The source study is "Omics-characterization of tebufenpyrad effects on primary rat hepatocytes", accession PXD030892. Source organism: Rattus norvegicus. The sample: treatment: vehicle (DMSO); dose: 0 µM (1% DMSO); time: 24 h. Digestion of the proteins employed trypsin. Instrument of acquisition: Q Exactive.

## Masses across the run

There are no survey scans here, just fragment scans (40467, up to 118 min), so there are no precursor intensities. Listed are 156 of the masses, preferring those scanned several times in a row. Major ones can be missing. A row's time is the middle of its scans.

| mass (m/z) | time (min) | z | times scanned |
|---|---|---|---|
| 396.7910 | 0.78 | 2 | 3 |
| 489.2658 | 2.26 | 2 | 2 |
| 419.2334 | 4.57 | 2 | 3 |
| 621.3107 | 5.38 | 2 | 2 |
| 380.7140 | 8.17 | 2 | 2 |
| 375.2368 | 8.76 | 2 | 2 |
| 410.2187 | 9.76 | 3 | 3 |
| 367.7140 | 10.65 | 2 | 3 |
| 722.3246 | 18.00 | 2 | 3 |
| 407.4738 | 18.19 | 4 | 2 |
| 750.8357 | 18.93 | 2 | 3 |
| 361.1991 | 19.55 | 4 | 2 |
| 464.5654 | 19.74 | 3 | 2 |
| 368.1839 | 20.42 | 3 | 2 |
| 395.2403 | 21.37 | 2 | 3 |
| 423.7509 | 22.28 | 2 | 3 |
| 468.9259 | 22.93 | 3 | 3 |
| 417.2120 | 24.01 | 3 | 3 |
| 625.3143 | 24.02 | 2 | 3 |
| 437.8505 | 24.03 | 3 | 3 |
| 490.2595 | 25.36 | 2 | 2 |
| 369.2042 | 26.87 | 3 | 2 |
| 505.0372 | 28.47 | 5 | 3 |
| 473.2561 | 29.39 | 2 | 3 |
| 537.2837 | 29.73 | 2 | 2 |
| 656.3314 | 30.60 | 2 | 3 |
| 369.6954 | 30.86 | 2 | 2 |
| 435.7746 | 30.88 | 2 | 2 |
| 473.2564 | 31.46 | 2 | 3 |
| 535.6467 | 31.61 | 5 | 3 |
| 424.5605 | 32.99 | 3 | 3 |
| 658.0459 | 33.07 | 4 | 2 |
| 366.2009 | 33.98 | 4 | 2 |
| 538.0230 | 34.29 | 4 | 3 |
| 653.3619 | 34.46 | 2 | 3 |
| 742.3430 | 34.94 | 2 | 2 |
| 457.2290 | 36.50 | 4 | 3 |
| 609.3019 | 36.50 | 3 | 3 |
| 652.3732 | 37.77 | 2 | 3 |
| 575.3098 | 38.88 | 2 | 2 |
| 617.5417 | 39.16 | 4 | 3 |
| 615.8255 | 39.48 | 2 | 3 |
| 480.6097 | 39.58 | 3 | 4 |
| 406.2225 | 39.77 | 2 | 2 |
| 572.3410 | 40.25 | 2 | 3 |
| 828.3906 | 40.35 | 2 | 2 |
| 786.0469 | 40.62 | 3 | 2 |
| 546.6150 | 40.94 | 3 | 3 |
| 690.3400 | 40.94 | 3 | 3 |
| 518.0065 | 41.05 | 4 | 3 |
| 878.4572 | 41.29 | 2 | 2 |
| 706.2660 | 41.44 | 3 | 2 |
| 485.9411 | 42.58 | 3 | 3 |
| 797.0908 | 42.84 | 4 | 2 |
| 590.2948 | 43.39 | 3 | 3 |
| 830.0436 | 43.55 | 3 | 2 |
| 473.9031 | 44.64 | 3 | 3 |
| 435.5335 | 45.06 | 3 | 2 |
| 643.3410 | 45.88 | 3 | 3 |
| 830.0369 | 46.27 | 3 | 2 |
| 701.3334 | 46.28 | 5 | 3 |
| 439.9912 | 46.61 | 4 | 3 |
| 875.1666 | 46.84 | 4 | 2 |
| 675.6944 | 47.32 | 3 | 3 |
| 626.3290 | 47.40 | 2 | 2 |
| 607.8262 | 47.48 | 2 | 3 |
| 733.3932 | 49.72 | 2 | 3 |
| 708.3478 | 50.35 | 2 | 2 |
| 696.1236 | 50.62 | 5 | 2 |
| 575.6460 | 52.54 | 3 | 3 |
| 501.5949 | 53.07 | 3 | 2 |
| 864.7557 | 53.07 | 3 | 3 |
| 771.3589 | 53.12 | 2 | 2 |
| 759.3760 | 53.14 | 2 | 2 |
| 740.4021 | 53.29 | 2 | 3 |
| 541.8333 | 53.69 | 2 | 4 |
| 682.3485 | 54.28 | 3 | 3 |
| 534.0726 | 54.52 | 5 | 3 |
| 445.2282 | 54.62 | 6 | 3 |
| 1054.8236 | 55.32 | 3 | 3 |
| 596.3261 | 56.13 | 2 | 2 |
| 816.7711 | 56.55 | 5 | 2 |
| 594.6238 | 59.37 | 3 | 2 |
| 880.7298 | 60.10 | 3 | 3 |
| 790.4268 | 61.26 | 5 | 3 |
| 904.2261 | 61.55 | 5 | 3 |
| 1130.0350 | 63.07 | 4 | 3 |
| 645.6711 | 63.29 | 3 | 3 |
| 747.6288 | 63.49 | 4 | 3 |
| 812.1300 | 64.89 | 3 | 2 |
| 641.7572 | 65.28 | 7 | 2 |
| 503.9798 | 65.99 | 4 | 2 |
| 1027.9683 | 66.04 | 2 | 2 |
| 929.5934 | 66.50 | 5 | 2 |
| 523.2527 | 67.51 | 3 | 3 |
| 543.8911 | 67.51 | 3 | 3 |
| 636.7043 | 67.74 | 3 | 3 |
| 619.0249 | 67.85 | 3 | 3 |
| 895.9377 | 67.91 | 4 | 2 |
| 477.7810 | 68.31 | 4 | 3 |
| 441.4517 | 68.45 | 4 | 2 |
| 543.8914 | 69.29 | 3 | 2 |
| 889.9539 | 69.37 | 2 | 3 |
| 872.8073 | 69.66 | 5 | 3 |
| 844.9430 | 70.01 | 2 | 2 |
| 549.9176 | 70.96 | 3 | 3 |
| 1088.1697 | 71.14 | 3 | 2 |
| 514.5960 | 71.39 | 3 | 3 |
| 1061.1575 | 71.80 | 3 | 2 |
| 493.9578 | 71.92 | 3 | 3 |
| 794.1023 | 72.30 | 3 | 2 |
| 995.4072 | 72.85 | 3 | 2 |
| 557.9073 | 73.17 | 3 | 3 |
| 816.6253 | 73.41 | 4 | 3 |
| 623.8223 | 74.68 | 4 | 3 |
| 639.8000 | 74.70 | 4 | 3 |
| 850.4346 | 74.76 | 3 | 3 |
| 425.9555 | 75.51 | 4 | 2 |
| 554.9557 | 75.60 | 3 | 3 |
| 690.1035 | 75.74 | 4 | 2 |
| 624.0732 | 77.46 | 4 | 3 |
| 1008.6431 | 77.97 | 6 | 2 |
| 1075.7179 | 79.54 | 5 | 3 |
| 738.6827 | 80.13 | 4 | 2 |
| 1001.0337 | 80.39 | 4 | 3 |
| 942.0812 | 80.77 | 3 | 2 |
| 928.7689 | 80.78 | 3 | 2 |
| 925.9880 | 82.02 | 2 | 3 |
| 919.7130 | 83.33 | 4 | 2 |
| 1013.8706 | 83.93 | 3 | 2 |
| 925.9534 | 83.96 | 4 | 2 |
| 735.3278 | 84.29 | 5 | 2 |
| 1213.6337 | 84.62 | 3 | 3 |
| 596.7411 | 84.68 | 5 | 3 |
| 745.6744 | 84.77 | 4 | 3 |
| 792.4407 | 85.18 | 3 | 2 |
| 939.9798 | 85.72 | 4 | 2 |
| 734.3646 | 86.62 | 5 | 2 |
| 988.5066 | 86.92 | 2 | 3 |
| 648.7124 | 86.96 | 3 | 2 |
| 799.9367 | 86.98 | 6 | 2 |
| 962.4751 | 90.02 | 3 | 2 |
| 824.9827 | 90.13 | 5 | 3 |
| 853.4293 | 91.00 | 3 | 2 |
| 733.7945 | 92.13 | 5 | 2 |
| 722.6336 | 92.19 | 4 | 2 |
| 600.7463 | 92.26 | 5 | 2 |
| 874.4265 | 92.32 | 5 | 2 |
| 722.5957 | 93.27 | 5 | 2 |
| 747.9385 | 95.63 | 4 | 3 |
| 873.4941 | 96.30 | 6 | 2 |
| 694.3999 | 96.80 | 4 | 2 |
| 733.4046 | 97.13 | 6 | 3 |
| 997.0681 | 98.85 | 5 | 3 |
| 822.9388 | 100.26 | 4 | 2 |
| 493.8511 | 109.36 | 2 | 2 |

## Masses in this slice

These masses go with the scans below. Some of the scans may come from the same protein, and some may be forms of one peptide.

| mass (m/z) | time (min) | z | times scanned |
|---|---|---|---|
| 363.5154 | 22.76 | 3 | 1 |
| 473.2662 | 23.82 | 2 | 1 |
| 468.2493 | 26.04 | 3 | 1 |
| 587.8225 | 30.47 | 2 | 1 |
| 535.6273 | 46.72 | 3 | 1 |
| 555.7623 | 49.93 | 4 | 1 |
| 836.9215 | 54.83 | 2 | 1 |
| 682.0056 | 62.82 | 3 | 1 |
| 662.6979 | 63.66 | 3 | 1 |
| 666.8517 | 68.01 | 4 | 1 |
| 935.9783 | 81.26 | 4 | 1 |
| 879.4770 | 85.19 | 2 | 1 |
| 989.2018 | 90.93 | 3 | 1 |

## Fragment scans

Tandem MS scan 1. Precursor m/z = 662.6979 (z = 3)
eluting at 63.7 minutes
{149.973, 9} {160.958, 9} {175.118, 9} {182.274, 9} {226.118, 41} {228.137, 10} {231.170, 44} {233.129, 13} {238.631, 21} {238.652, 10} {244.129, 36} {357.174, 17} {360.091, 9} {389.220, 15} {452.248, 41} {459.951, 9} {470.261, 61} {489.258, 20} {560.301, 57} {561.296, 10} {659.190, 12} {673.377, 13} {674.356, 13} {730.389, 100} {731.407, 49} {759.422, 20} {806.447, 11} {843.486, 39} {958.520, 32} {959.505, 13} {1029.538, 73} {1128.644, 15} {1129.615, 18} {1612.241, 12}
Plausible peptides:
- (ac)-ADKLPYKVADIGLAAWGR (confidence 0.99)
Protein: Adenosylhomocysteinase (Ahcy, P10760)
What each peak is:
{149.973, 9} [n/a] {160.958, 9} [n/a] {175.118, 9} [y1] {182.274, 9} [n/a] {226.118, 41} [n/a] {228.137, 10} [n/a] {231.170, 44} [n/a] {233.129, 13} [n/a] {238.631, 21} [n/a] {238.652, 10} [n/a] {244.129, 36} [internal-DK] {357.174, 17} [b3] {360.091, 9} [n/a] {389.220, 15} [internal-PYK] {452.248, 41} [b4-H2O] {459.951, 9} [n/a] {470.261, 61} [b4] {489.258, 20} [y4] {560.301, 57} [y5] {561.296, 10} [n/a] {659.190, 12} [n/a] {673.377, 13} [y6] {674.356, 13} [internal-PYKVAD] {730.389, 100} [b6] {731.407, 49} [n/a] {759.422, 20} [n/a] {806.447, 11} [y15-H2O 2+] {843.486, 39} [y8] {958.520, 32} [y9] {959.505, 13} [n/a] {1029.538, 73} [y10] {1128.644, 15} [n/a] {1129.615, 18} [n/a] {1612.241, 12} [n/a]

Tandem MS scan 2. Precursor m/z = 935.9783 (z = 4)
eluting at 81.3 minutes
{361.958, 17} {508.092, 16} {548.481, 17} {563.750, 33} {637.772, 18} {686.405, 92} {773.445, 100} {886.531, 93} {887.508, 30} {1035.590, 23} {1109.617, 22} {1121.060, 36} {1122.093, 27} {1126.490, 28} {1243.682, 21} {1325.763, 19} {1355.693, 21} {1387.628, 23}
Plausible peptides:
- MDYRGDAVAFFILPDQGKMNEVEQVLSPGMLLR isolated at M+1 (confidence 0.60)
- other (confidence 0.40)
Protein: Serpin family A member 4 (Serpina4, A0ABK0LIE8), if the peptide is right
What each peak is:
{361.958, 17} [n/a] {508.092, 16} [n/a] {548.481, 17} [n/a] {563.750, 33} [b10 2+] {637.772, 18} [n/a] {686.405, 92} [y6] {773.445, 100} [y7] {886.531, 93} [y8] {887.508, 30} [n/a] {1035.590, 23} [n/a] {1109.617, 22} [n/a] {1121.060, 36} [y20 2+] {1122.093, 27} [n/a] {1126.490, 28} [b10] {1243.682, 21} [n/a] {1325.763, 19} [n/a] {1355.693, 21} [n/a] {1387.628, 23} [n/a]

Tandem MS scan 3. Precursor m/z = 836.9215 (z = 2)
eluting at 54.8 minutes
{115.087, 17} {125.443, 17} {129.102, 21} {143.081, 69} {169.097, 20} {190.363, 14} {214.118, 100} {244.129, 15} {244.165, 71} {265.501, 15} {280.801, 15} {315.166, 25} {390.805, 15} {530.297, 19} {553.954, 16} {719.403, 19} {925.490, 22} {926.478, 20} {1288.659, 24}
Plausible peptides:
- AAAATGSFATFFSAQPK (confidence 0.90)
Protein: Serpin family A member 4 (Serpina4, A0ABK0LIE8)
What each peak is:
{115.087, 17} [a2] {125.443, 17} [n/a] {129.102, 21} [y1-H2O] {143.081, 69} [b2] {169.097, 20} [n/a] {190.363, 14} [n/a] {214.118, 100} [b3] {244.129, 15} [internal-AAT] {244.165, 71} [y2] {265.501, 15} [n/a] {280.801, 15} [n/a] {315.166, 25} [internal-AAAT] {390.805, 15} [n/a] {530.297, 19} [y5] {553.954, 16} [n/a] {719.403, 19} [n/a] {925.490, 22} [n/a] {926.478, 20} [n/a] {1288.659, 24} [n/a]

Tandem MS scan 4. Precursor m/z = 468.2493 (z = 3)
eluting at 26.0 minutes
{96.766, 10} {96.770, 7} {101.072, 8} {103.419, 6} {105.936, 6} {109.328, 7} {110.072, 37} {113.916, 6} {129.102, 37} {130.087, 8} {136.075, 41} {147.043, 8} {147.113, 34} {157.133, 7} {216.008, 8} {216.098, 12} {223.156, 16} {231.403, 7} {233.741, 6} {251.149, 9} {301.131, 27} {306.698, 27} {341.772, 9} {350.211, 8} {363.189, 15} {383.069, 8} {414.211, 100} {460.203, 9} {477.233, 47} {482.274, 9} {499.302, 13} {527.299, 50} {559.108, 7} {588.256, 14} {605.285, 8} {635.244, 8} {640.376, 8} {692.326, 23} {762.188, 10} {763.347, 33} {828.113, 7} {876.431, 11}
Plausible peptides:
- LYHLIASQNSEK (confidence 0.99)
Protein: Serpin family A member 4 (Serpina4, A0ABK0LIE8)
What each peak is:
{96.766, 10} [n/a] {96.770, 7} [n/a] {101.072, 8} [imm(Q)] {103.419, 6} [n/a] {105.936, 6} [n/a] {109.328, 7} [n/a] {110.072, 37} [imm(H)] {113.916, 6} [n/a] {129.102, 37} [y1-H2O] {130.087, 8} [y1-NH3] {136.075, 41} [imm(Y)] {147.043, 8} [n/a] {147.113, 34} [y1] {157.133, 7} [n/a] {216.008, 8} [n/a] {216.098, 12} [internal-SQ] {223.156, 16} [internal-HL-CO] {231.403, 7} [n/a] {233.741, 6} [n/a] {251.149, 9} [internal-HL] {301.131, 27} [n/a] {306.698, 27} [n/a] {341.772, 9} [n/a] {350.211, 8} [n/a] {363.189, 15} [y3] {383.069, 8} [n/a] {414.211, 100} [b3] {460.203, 9} [y4-NH3] {477.233, 47} [y4] {482.274, 9} [n/a] {499.302, 13} [a4] {527.299, 50} [b4] {559.108, 7} [n/a] {588.256, 14} [y5-NH3] {605.285, 8} [y5] {635.244, 8} [n/a] {640.376, 8} [b5] {692.326, 23} [y6] {762.188, 10} [n/a] {763.347, 33} [y7] {828.113, 7} [n/a] {876.431, 11} [y8]

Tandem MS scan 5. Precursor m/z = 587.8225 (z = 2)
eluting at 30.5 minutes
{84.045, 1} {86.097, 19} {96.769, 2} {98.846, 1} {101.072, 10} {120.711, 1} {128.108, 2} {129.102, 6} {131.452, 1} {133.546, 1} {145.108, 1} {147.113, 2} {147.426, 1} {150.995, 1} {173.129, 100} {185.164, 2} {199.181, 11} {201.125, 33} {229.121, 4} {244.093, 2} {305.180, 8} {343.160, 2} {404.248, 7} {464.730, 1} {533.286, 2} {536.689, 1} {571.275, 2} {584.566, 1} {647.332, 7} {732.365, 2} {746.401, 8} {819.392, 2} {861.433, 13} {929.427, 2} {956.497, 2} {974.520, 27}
Plausible peptides:
- TVLDVNEVGTK (confidence 0.99)
Protein: Serpin family A member 4 (Serpina4, A0ABK0LIE8)
What each peak is:
{84.045, 1} [imm(E-H2O)] {86.097, 19} [imm(L/I)] {96.769, 2} [n/a] {98.846, 1} [n/a] {101.072, 10} [n/a] {120.711, 1} [n/a] {128.108, 2} [n/a] {129.102, 6} [y1-H2O] {131.452, 1} [n/a] {133.546, 1} [n/a] {145.108, 1} [n/a] {147.113, 2} [y1] {147.426, 1} [n/a] {150.995, 1} [n/a] {173.129, 100} [a2] {185.164, 2} [n/a] {199.181, 11} [n/a] {201.125, 33} [b2] {229.121, 4} [n/a] {244.093, 2} [internal-NE] {305.180, 8} [y3] {343.160, 2} [internal-VNE] {404.248, 7} [y4] {464.730, 1} [n/a] {533.286, 2} [y5] {536.689, 1} [n/a] {571.275, 2} [n/a] {584.566, 1} [n/a] {647.332, 7} [y6] {732.365, 2} [n/a] {746.401, 8} [y7] {819.392, 2} [n/a] {861.433, 13} [y8] {929.427, 2} [n/a] {956.497, 2} [y9-H2O] {974.520, 27} [y9]

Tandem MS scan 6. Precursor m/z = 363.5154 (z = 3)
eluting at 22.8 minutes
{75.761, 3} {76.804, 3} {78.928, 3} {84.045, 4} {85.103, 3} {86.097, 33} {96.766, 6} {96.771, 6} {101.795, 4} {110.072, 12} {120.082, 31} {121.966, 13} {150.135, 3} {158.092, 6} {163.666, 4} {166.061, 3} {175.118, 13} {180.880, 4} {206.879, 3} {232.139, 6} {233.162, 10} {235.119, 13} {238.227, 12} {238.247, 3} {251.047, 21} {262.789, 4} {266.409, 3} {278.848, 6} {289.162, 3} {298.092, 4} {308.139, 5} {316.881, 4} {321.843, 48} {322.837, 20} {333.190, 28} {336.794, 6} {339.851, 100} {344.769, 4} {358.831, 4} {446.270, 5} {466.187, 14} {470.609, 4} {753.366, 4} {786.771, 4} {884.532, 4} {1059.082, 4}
Plausible peptides:
- TPHC(cam)FLTGR (confidence 0.99)
Protein: Isoaspartyl peptidase/L-asparaginase (Asrgl1, Q8VI04)
What each peak is:
{75.761, 3} [n/a] {76.804, 3} [n/a] {78.928, 3} [n/a] {84.045, 4} [n/a] {85.103, 3} [n/a] {86.097, 33} [imm(L/I)] {96.766, 6} [n/a] {96.771, 6} [n/a] {101.795, 4} [n/a] {110.072, 12} [imm(H)] {120.082, 31} [imm(F)] {121.966, 13} [n/a] {150.135, 3} [n/a] {158.092, 6} [y1-NH3] {163.666, 4} [n/a] {166.061, 3} [n/a] {175.118, 13} [y1] {180.880, 4} [n/a] {206.879, 3} [n/a] {232.139, 6} [y2] {233.162, 10} [n/a] {235.119, 13} [n/a] {238.227, 12} [n/a] {238.247, 3} [n/a] {251.047, 21} [n/a] {262.789, 4} [n/a] {266.409, 3} [n/a] {278.848, 6} [n/a] {289.162, 3} [n/a] {298.092, 4} [n/a] {308.139, 5} [n/a] {316.881, 4} [n/a] {321.843, 48} [n/a] {322.837, 20} [n/a] {333.190, 28} [y3] {336.794, 6} [n/a] {339.851, 100} [n/a] {344.769, 4} [n/a] {358.831, 4} [n/a] {446.270, 5} [y4] {466.187, 14} [n/a] {470.609, 4} [n/a] {753.366, 4} [y6] {786.771, 4} [n/a] {884.532, 4} [n/a] {1059.082, 4} [n/a]

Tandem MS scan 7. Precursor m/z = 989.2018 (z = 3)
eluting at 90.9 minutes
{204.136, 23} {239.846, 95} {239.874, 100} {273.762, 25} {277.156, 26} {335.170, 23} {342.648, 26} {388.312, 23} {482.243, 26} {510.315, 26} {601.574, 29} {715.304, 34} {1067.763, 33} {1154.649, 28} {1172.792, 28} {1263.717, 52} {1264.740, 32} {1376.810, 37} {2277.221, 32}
Plausible peptides:
- YLIFNRPFLVILYSTSSQDILFMGK (confidence 0.90)
Protein: Serpin family A member 4 (Serpina4, A0ABK0LIE8)
What each peak is:
{204.136, 23} [y2] {239.846, 95} [n/a] {239.874, 100} [n/a] {273.762, 25} [n/a] {277.156, 26} [b2] {335.170, 23} [y3] {342.648, 26} [n/a] {388.312, 23} [n/a] {482.243, 26} [y4] {510.315, 26} [n/a] {601.574, 29} [n/a] {715.304, 34} [n/a] {1067.763, 33} [n/a] {1154.649, 28} [n/a] {1172.792, 28} [n/a] {1263.717, 52} [b10] {1264.740, 32} [n/a] {1376.810, 37} [b11] {2277.221, 32} [n/a]

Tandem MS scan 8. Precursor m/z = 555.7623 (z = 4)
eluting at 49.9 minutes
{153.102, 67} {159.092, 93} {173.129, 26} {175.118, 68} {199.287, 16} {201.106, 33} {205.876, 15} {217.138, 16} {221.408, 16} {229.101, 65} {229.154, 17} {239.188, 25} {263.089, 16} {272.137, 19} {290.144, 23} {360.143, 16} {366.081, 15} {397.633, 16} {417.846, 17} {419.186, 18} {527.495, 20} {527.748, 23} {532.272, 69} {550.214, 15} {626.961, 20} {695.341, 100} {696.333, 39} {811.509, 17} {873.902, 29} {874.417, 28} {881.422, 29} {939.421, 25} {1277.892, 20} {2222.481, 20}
Plausible peptides:
- IPMMLQDKEDHWYLEDR isolated at M+1 (confidence 0.99)
Protein: Serpin family A member 4 (Serpina4, A0ABK0LIE8)
What each peak is:
{153.102, 67} [n/a] {159.092, 93} [imm(W)] {173.129, 26} [n/a] {175.118, 68} [y1] {199.287, 16} [n/a] {201.106, 33} [internal-PM-CO] {205.876, 15} [n/a] {217.138, 16} [n/a] {221.408, 16} [n/a] {229.101, 65} [internal-PM] {229.154, 17} [n/a] {239.188, 25} [n/a] {263.089, 16} [internal-MM] {272.137, 19} [y2-H2O] {290.144, 23} [y2] {360.143, 16} [n/a] {366.081, 15} [n/a] {397.633, 16} [n/a] {417.846, 17} [n/a] {419.186, 18} [y3] {527.495, 20} [n/a] {527.748, 23} [n/a] {532.272, 69} [y4] {550.214, 15} [n/a] {626.961, 20} [n/a] {695.341, 100} [y5] {696.333, 39} [n/a] {811.509, 17} [n/a] {873.902, 29} [y13 2+] {874.417, 28} [n/a] {881.422, 29} [y6] {939.421, 25} [y14 2+] {1277.892, 20} [n/a] {2222.481, 20} [n/a]

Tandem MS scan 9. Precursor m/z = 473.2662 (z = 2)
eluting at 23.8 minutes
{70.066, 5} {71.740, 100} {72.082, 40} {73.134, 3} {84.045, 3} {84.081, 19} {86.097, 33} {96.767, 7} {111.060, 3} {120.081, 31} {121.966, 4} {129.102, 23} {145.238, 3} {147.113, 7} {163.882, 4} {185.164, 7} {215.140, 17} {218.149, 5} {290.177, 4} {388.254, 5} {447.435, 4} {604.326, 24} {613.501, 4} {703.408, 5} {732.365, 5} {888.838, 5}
Plausible peptides:
- ELVSEGIAK (confidence 0.99)
Protein: Isoaspartyl peptidase/L-asparaginase (Asrgl1, Q8VI04)
What each peak is:
{70.066, 5} [n/a] {71.740, 100} [n/a] {72.082, 40} [imm(V)] {73.134, 3} [n/a] {84.045, 3} [imm(E-H2O)] {84.081, 19} [imm(K-NH3)] {86.097, 33} [imm(L/I)] {96.767, 7} [n/a] {111.060, 3} [n/a] {120.081, 31} [n/a] {121.966, 4} [n/a] {129.102, 23} [y1-H2O] {145.238, 3} [n/a] {147.113, 7} [y1] {163.882, 4} [n/a] {185.164, 7} [n/a] {215.140, 17} [a2] {218.149, 5} [y2] {290.177, 4} [n/a] {388.254, 5} [y4] {447.435, 4} [n/a] {604.326, 24} [y6] {613.501, 4} [n/a] {703.408, 5} [y7] {732.365, 5} [n/a] {888.838, 5} [n/a]

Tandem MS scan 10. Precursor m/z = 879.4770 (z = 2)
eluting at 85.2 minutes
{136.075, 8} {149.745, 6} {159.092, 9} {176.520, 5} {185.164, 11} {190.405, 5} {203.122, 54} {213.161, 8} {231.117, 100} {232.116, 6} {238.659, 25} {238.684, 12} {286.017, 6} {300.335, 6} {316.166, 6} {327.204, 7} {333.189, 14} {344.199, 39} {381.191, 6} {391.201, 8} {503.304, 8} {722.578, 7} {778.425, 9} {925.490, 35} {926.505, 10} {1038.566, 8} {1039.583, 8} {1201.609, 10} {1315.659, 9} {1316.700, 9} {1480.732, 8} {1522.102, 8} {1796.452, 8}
Plausible peptides:
- MVLVNYIFFQGLWK (confidence 0.99)
Protein: Serpin family A member 4 (Serpina4, A0ABK0LIE8)
What each peak is:
{136.075, 8} [imm(Y)] {149.745, 6} [n/a] {159.092, 9} [imm(W)] {176.520, 5} [n/a] {185.164, 11} [internal-VL-CO] {190.405, 5} [n/a] {203.122, 54} [a2] {213.161, 8} [internal-VL] {231.117, 100} [b2] {232.116, 6} [n/a] {238.659, 25} [n/a] {238.684, 12} [n/a] {286.017, 6} [n/a] {300.335, 6} [n/a] {316.166, 6} [y2-NH3] {327.204, 7} [internal-LVN] {333.189, 14} [y2] {344.199, 39} [b3] {381.191, 6} [n/a] {391.201, 8} [n/a] {503.304, 8} [y4] {722.578, 7} [n/a] {778.425, 9} [y6] {925.490, 35} [y7] {926.505, 10} [n/a] {1038.566, 8} [y8] {1039.583, 8} [n/a] {1201.609, 10} [n/a] {1315.659, 9} [y10] {1316.700, 9} [n/a] {1480.732, 8} [n/a] {1522.102, 8} [n/a] {1796.452, 8} [n/a]

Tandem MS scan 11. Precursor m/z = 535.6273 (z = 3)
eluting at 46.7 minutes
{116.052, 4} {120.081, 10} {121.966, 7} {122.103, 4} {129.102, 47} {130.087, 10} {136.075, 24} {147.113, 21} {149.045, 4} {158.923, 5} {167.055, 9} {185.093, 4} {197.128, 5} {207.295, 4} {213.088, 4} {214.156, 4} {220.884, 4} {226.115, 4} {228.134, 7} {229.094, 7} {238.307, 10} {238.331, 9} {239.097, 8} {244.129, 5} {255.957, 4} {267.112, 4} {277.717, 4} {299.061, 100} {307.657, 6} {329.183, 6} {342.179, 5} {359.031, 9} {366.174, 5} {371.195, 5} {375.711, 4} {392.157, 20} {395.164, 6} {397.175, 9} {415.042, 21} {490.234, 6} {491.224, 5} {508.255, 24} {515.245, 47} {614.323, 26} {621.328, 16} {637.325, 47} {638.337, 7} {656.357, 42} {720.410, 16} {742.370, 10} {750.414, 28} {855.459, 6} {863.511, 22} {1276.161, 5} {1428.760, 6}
Plausible peptides:
- DKEAAVQLINNYVK (confidence 0.99)
Protein: Serpin family A member 4 (Serpina4, A0ABK0LIE8)
What each peak is:
{116.052, 4} [n/a] {120.081, 10} [n/a] {121.966, 7} [n/a] {122.103, 4} [n/a] {129.102, 47} [y1-H2O] {130.087, 10} [y1-NH3] {136.075, 24} [imm(Y)] {147.113, 21} [y1] {149.045, 4} [n/a] {158.923, 5} [n/a] {167.055, 9} [n/a] {185.093, 4} [n/a] {197.128, 5} [n/a] {207.295, 4} [n/a] {213.088, 4} [n/a] {214.156, 4} [n/a] {220.884, 4} [n/a] {226.115, 4} [b2-H2O] {228.134, 7} [n/a] {229.094, 7} [n/a] {238.307, 10} [n/a] {238.331, 9} [n/a] {239.097, 8} [n/a] {244.129, 5} [b2] {255.957, 4} [n/a] {267.112, 4} [n/a] {277.717, 4} [n/a] {299.061, 100} [n/a] {307.657, 6} [b6 2+] {329.183, 6} [internal-KEA] {342.179, 5} [internal-INN] {359.031, 9} [n/a] {366.174, 5} [n/a] {371.195, 5} [internal-EAAV] {375.711, 4} [y6 2+] {392.157, 20} [internal-NNY] {395.164, 6} [n/a] {397.175, 9} [n/a] {415.042, 21} [n/a] {490.234, 6} [n/a] {491.224, 5} [internal-NNYV] {508.255, 24} [n/a] {515.245, 47} [b5] {614.323, 26} [b6] {621.328, 16} [n/a] {637.325, 47} [y5] {638.337, 7} [n/a] {656.357, 42} [n/a] {720.410, 16} [n/a] {742.370, 10} [b7] {750.414, 28} [y6] {855.459, 6} [b8] {863.511, 22} [y7] {1276.161, 5} [n/a] {1428.760, 6} [n/a]

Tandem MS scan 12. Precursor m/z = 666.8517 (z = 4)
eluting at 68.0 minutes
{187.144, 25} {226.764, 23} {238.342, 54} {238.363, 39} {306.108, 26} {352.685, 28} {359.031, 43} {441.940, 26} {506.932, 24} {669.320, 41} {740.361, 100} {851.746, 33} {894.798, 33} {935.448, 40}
Plausible peptides:
- LALFHVEQGKTVDEAATLALDYMK isolated at M+1 (confidence 0.60)
- other (confidence 0.40)
Protein: Isoaspartyl peptidase/L-asparaginase (Asrgl1, Q8VI04), if the peptide is right
What each peak is:
{187.144, 25} [n/a] {226.764, 23} [n/a] {238.342, 54} [n/a] {238.363, 39} [n/a] {306.108, 26} [n/a] {352.685, 28} [n/a] {359.031, 43} [n/a] {441.940, 26} [n/a] {506.932, 24} [n/a] {669.320, 41} [y5] {740.361, 100} [y6] {851.746, 33} [n/a] {894.798, 33} [n/a] {935.448, 40} [n/a]

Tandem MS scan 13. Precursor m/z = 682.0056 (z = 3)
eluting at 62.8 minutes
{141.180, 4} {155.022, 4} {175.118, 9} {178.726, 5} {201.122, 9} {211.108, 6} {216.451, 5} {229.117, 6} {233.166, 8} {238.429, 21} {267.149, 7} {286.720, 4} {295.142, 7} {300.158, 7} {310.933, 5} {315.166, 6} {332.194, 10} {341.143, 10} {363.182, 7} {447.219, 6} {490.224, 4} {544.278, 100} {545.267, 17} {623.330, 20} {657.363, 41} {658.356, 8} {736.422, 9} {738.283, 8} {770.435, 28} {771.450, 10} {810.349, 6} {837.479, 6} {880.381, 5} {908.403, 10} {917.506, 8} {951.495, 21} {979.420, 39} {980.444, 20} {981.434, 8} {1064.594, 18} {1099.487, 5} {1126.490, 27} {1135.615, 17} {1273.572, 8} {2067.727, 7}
Plausible peptides:
- MDYRGDAVAFFILPDQGK isolated at M+1 (confidence 0.99)
Protein: Serpin family A member 4 (Serpina4, A0ABK0LIE8)
What each peak is:
{141.180, 4} [n/a] {155.022, 4} [n/a] {175.118, 9} [n/a] {178.726, 5} [n/a] {201.122, 9} [n/a] {211.108, 6} [n/a] {216.451, 5} [n/a] {229.117, 6} [n/a] {233.166, 8} [n/a] {238.429, 21} [n/a] {267.149, 7} [internal-FF-CO] {286.720, 4} [n/a] {295.142, 7} [internal-FF] {300.158, 7} [n/a] {310.933, 5} [n/a] {315.166, 6} [y3-NH3] {332.194, 10} [y3] {341.143, 10} [internal-PDQ] {363.182, 7} [n/a] {447.219, 6} [y4] {490.224, 4} [b9 2+] {544.278, 100} [y5] {545.267, 17} [n/a] {623.330, 20} [n/a] {657.363, 41} [y6] {658.356, 8} [n/a] {736.422, 9} [n/a] {738.283, 8} [b6] {770.435, 28} [y7] {771.450, 10} [n/a] {810.349, 6} [n/a] {837.479, 6} [n/a] {880.381, 5} [n/a] {908.403, 10} [b8] {917.506, 8} [y8] {951.495, 21} [n/a] {979.420, 39} [b9] {980.444, 20} [n/a] {981.434, 8} [n/a] {1064.594, 18} [y9] {1099.487, 5} [n/a] {1126.490, 27} [b10] {1135.615, 17} [y10] {1273.572, 8} [b11] {2067.727, 7} [n/a]

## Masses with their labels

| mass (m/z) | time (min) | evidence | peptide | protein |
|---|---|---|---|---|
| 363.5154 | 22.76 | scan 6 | TPHC(cam)FLTGR | Asrgl1 |
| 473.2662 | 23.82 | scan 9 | ELVSEGIAK | Asrgl1 |
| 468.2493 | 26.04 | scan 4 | LYHLIASQNSEK | Serpina4 |
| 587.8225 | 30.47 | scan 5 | TVLDVNEVGTK | Serpina4 |
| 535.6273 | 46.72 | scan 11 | DKEAAVQLINNYVK | Serpina4 |
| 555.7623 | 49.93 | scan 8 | IPMMLQDKEDHWYLEDR isolated at M+1 | Serpina4 |
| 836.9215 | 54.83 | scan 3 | AAAATGSFATFFSAQPK | Serpina4 |
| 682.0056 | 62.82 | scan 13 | MDYRGDAVAFFILPDQGK isolated at M+1 | Serpina4 |
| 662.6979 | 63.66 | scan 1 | (ac)-ADKLPYKVADIGLAAWGR | Ahcy |
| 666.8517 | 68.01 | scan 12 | LALFHVEQGKTVDEAATLALDYMK isolated at M+1 (uncertain) | Asrgl1, if the peptide is right |
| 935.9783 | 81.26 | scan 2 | MDYRGDAVAFFILPDQGKMNEVEQVLSPGMLLR isolated at M+1 (uncertain) | Serpina4, if the peptide is right |
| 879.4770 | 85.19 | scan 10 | MVLVNYIFFQGLWK | Serpina4 |
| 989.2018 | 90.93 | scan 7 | YLIFNRPFLVILYSTSSQDILFMGK | Serpina4 |

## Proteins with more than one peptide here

- Scans 3, 4, 5, 7, 8, 10, 11 and 13: 8 peptides of Serpin family A member 4 (Serpina4, A0ABK0LIE8). These scans cover residues 89-100, 201-214, 234-247, 270-286, 295-312, 393-420 and 423-447 of its 453 residues. Scan 2 may belong here too.
- Scans 6 and 9: 2 peptides of Isoaspartyl peptidase/L-asparaginase (Asrgl1, Q8VI04). These scans cover residues 44-52 and 135-143 of its 333 residues. Scan 12 may belong here too.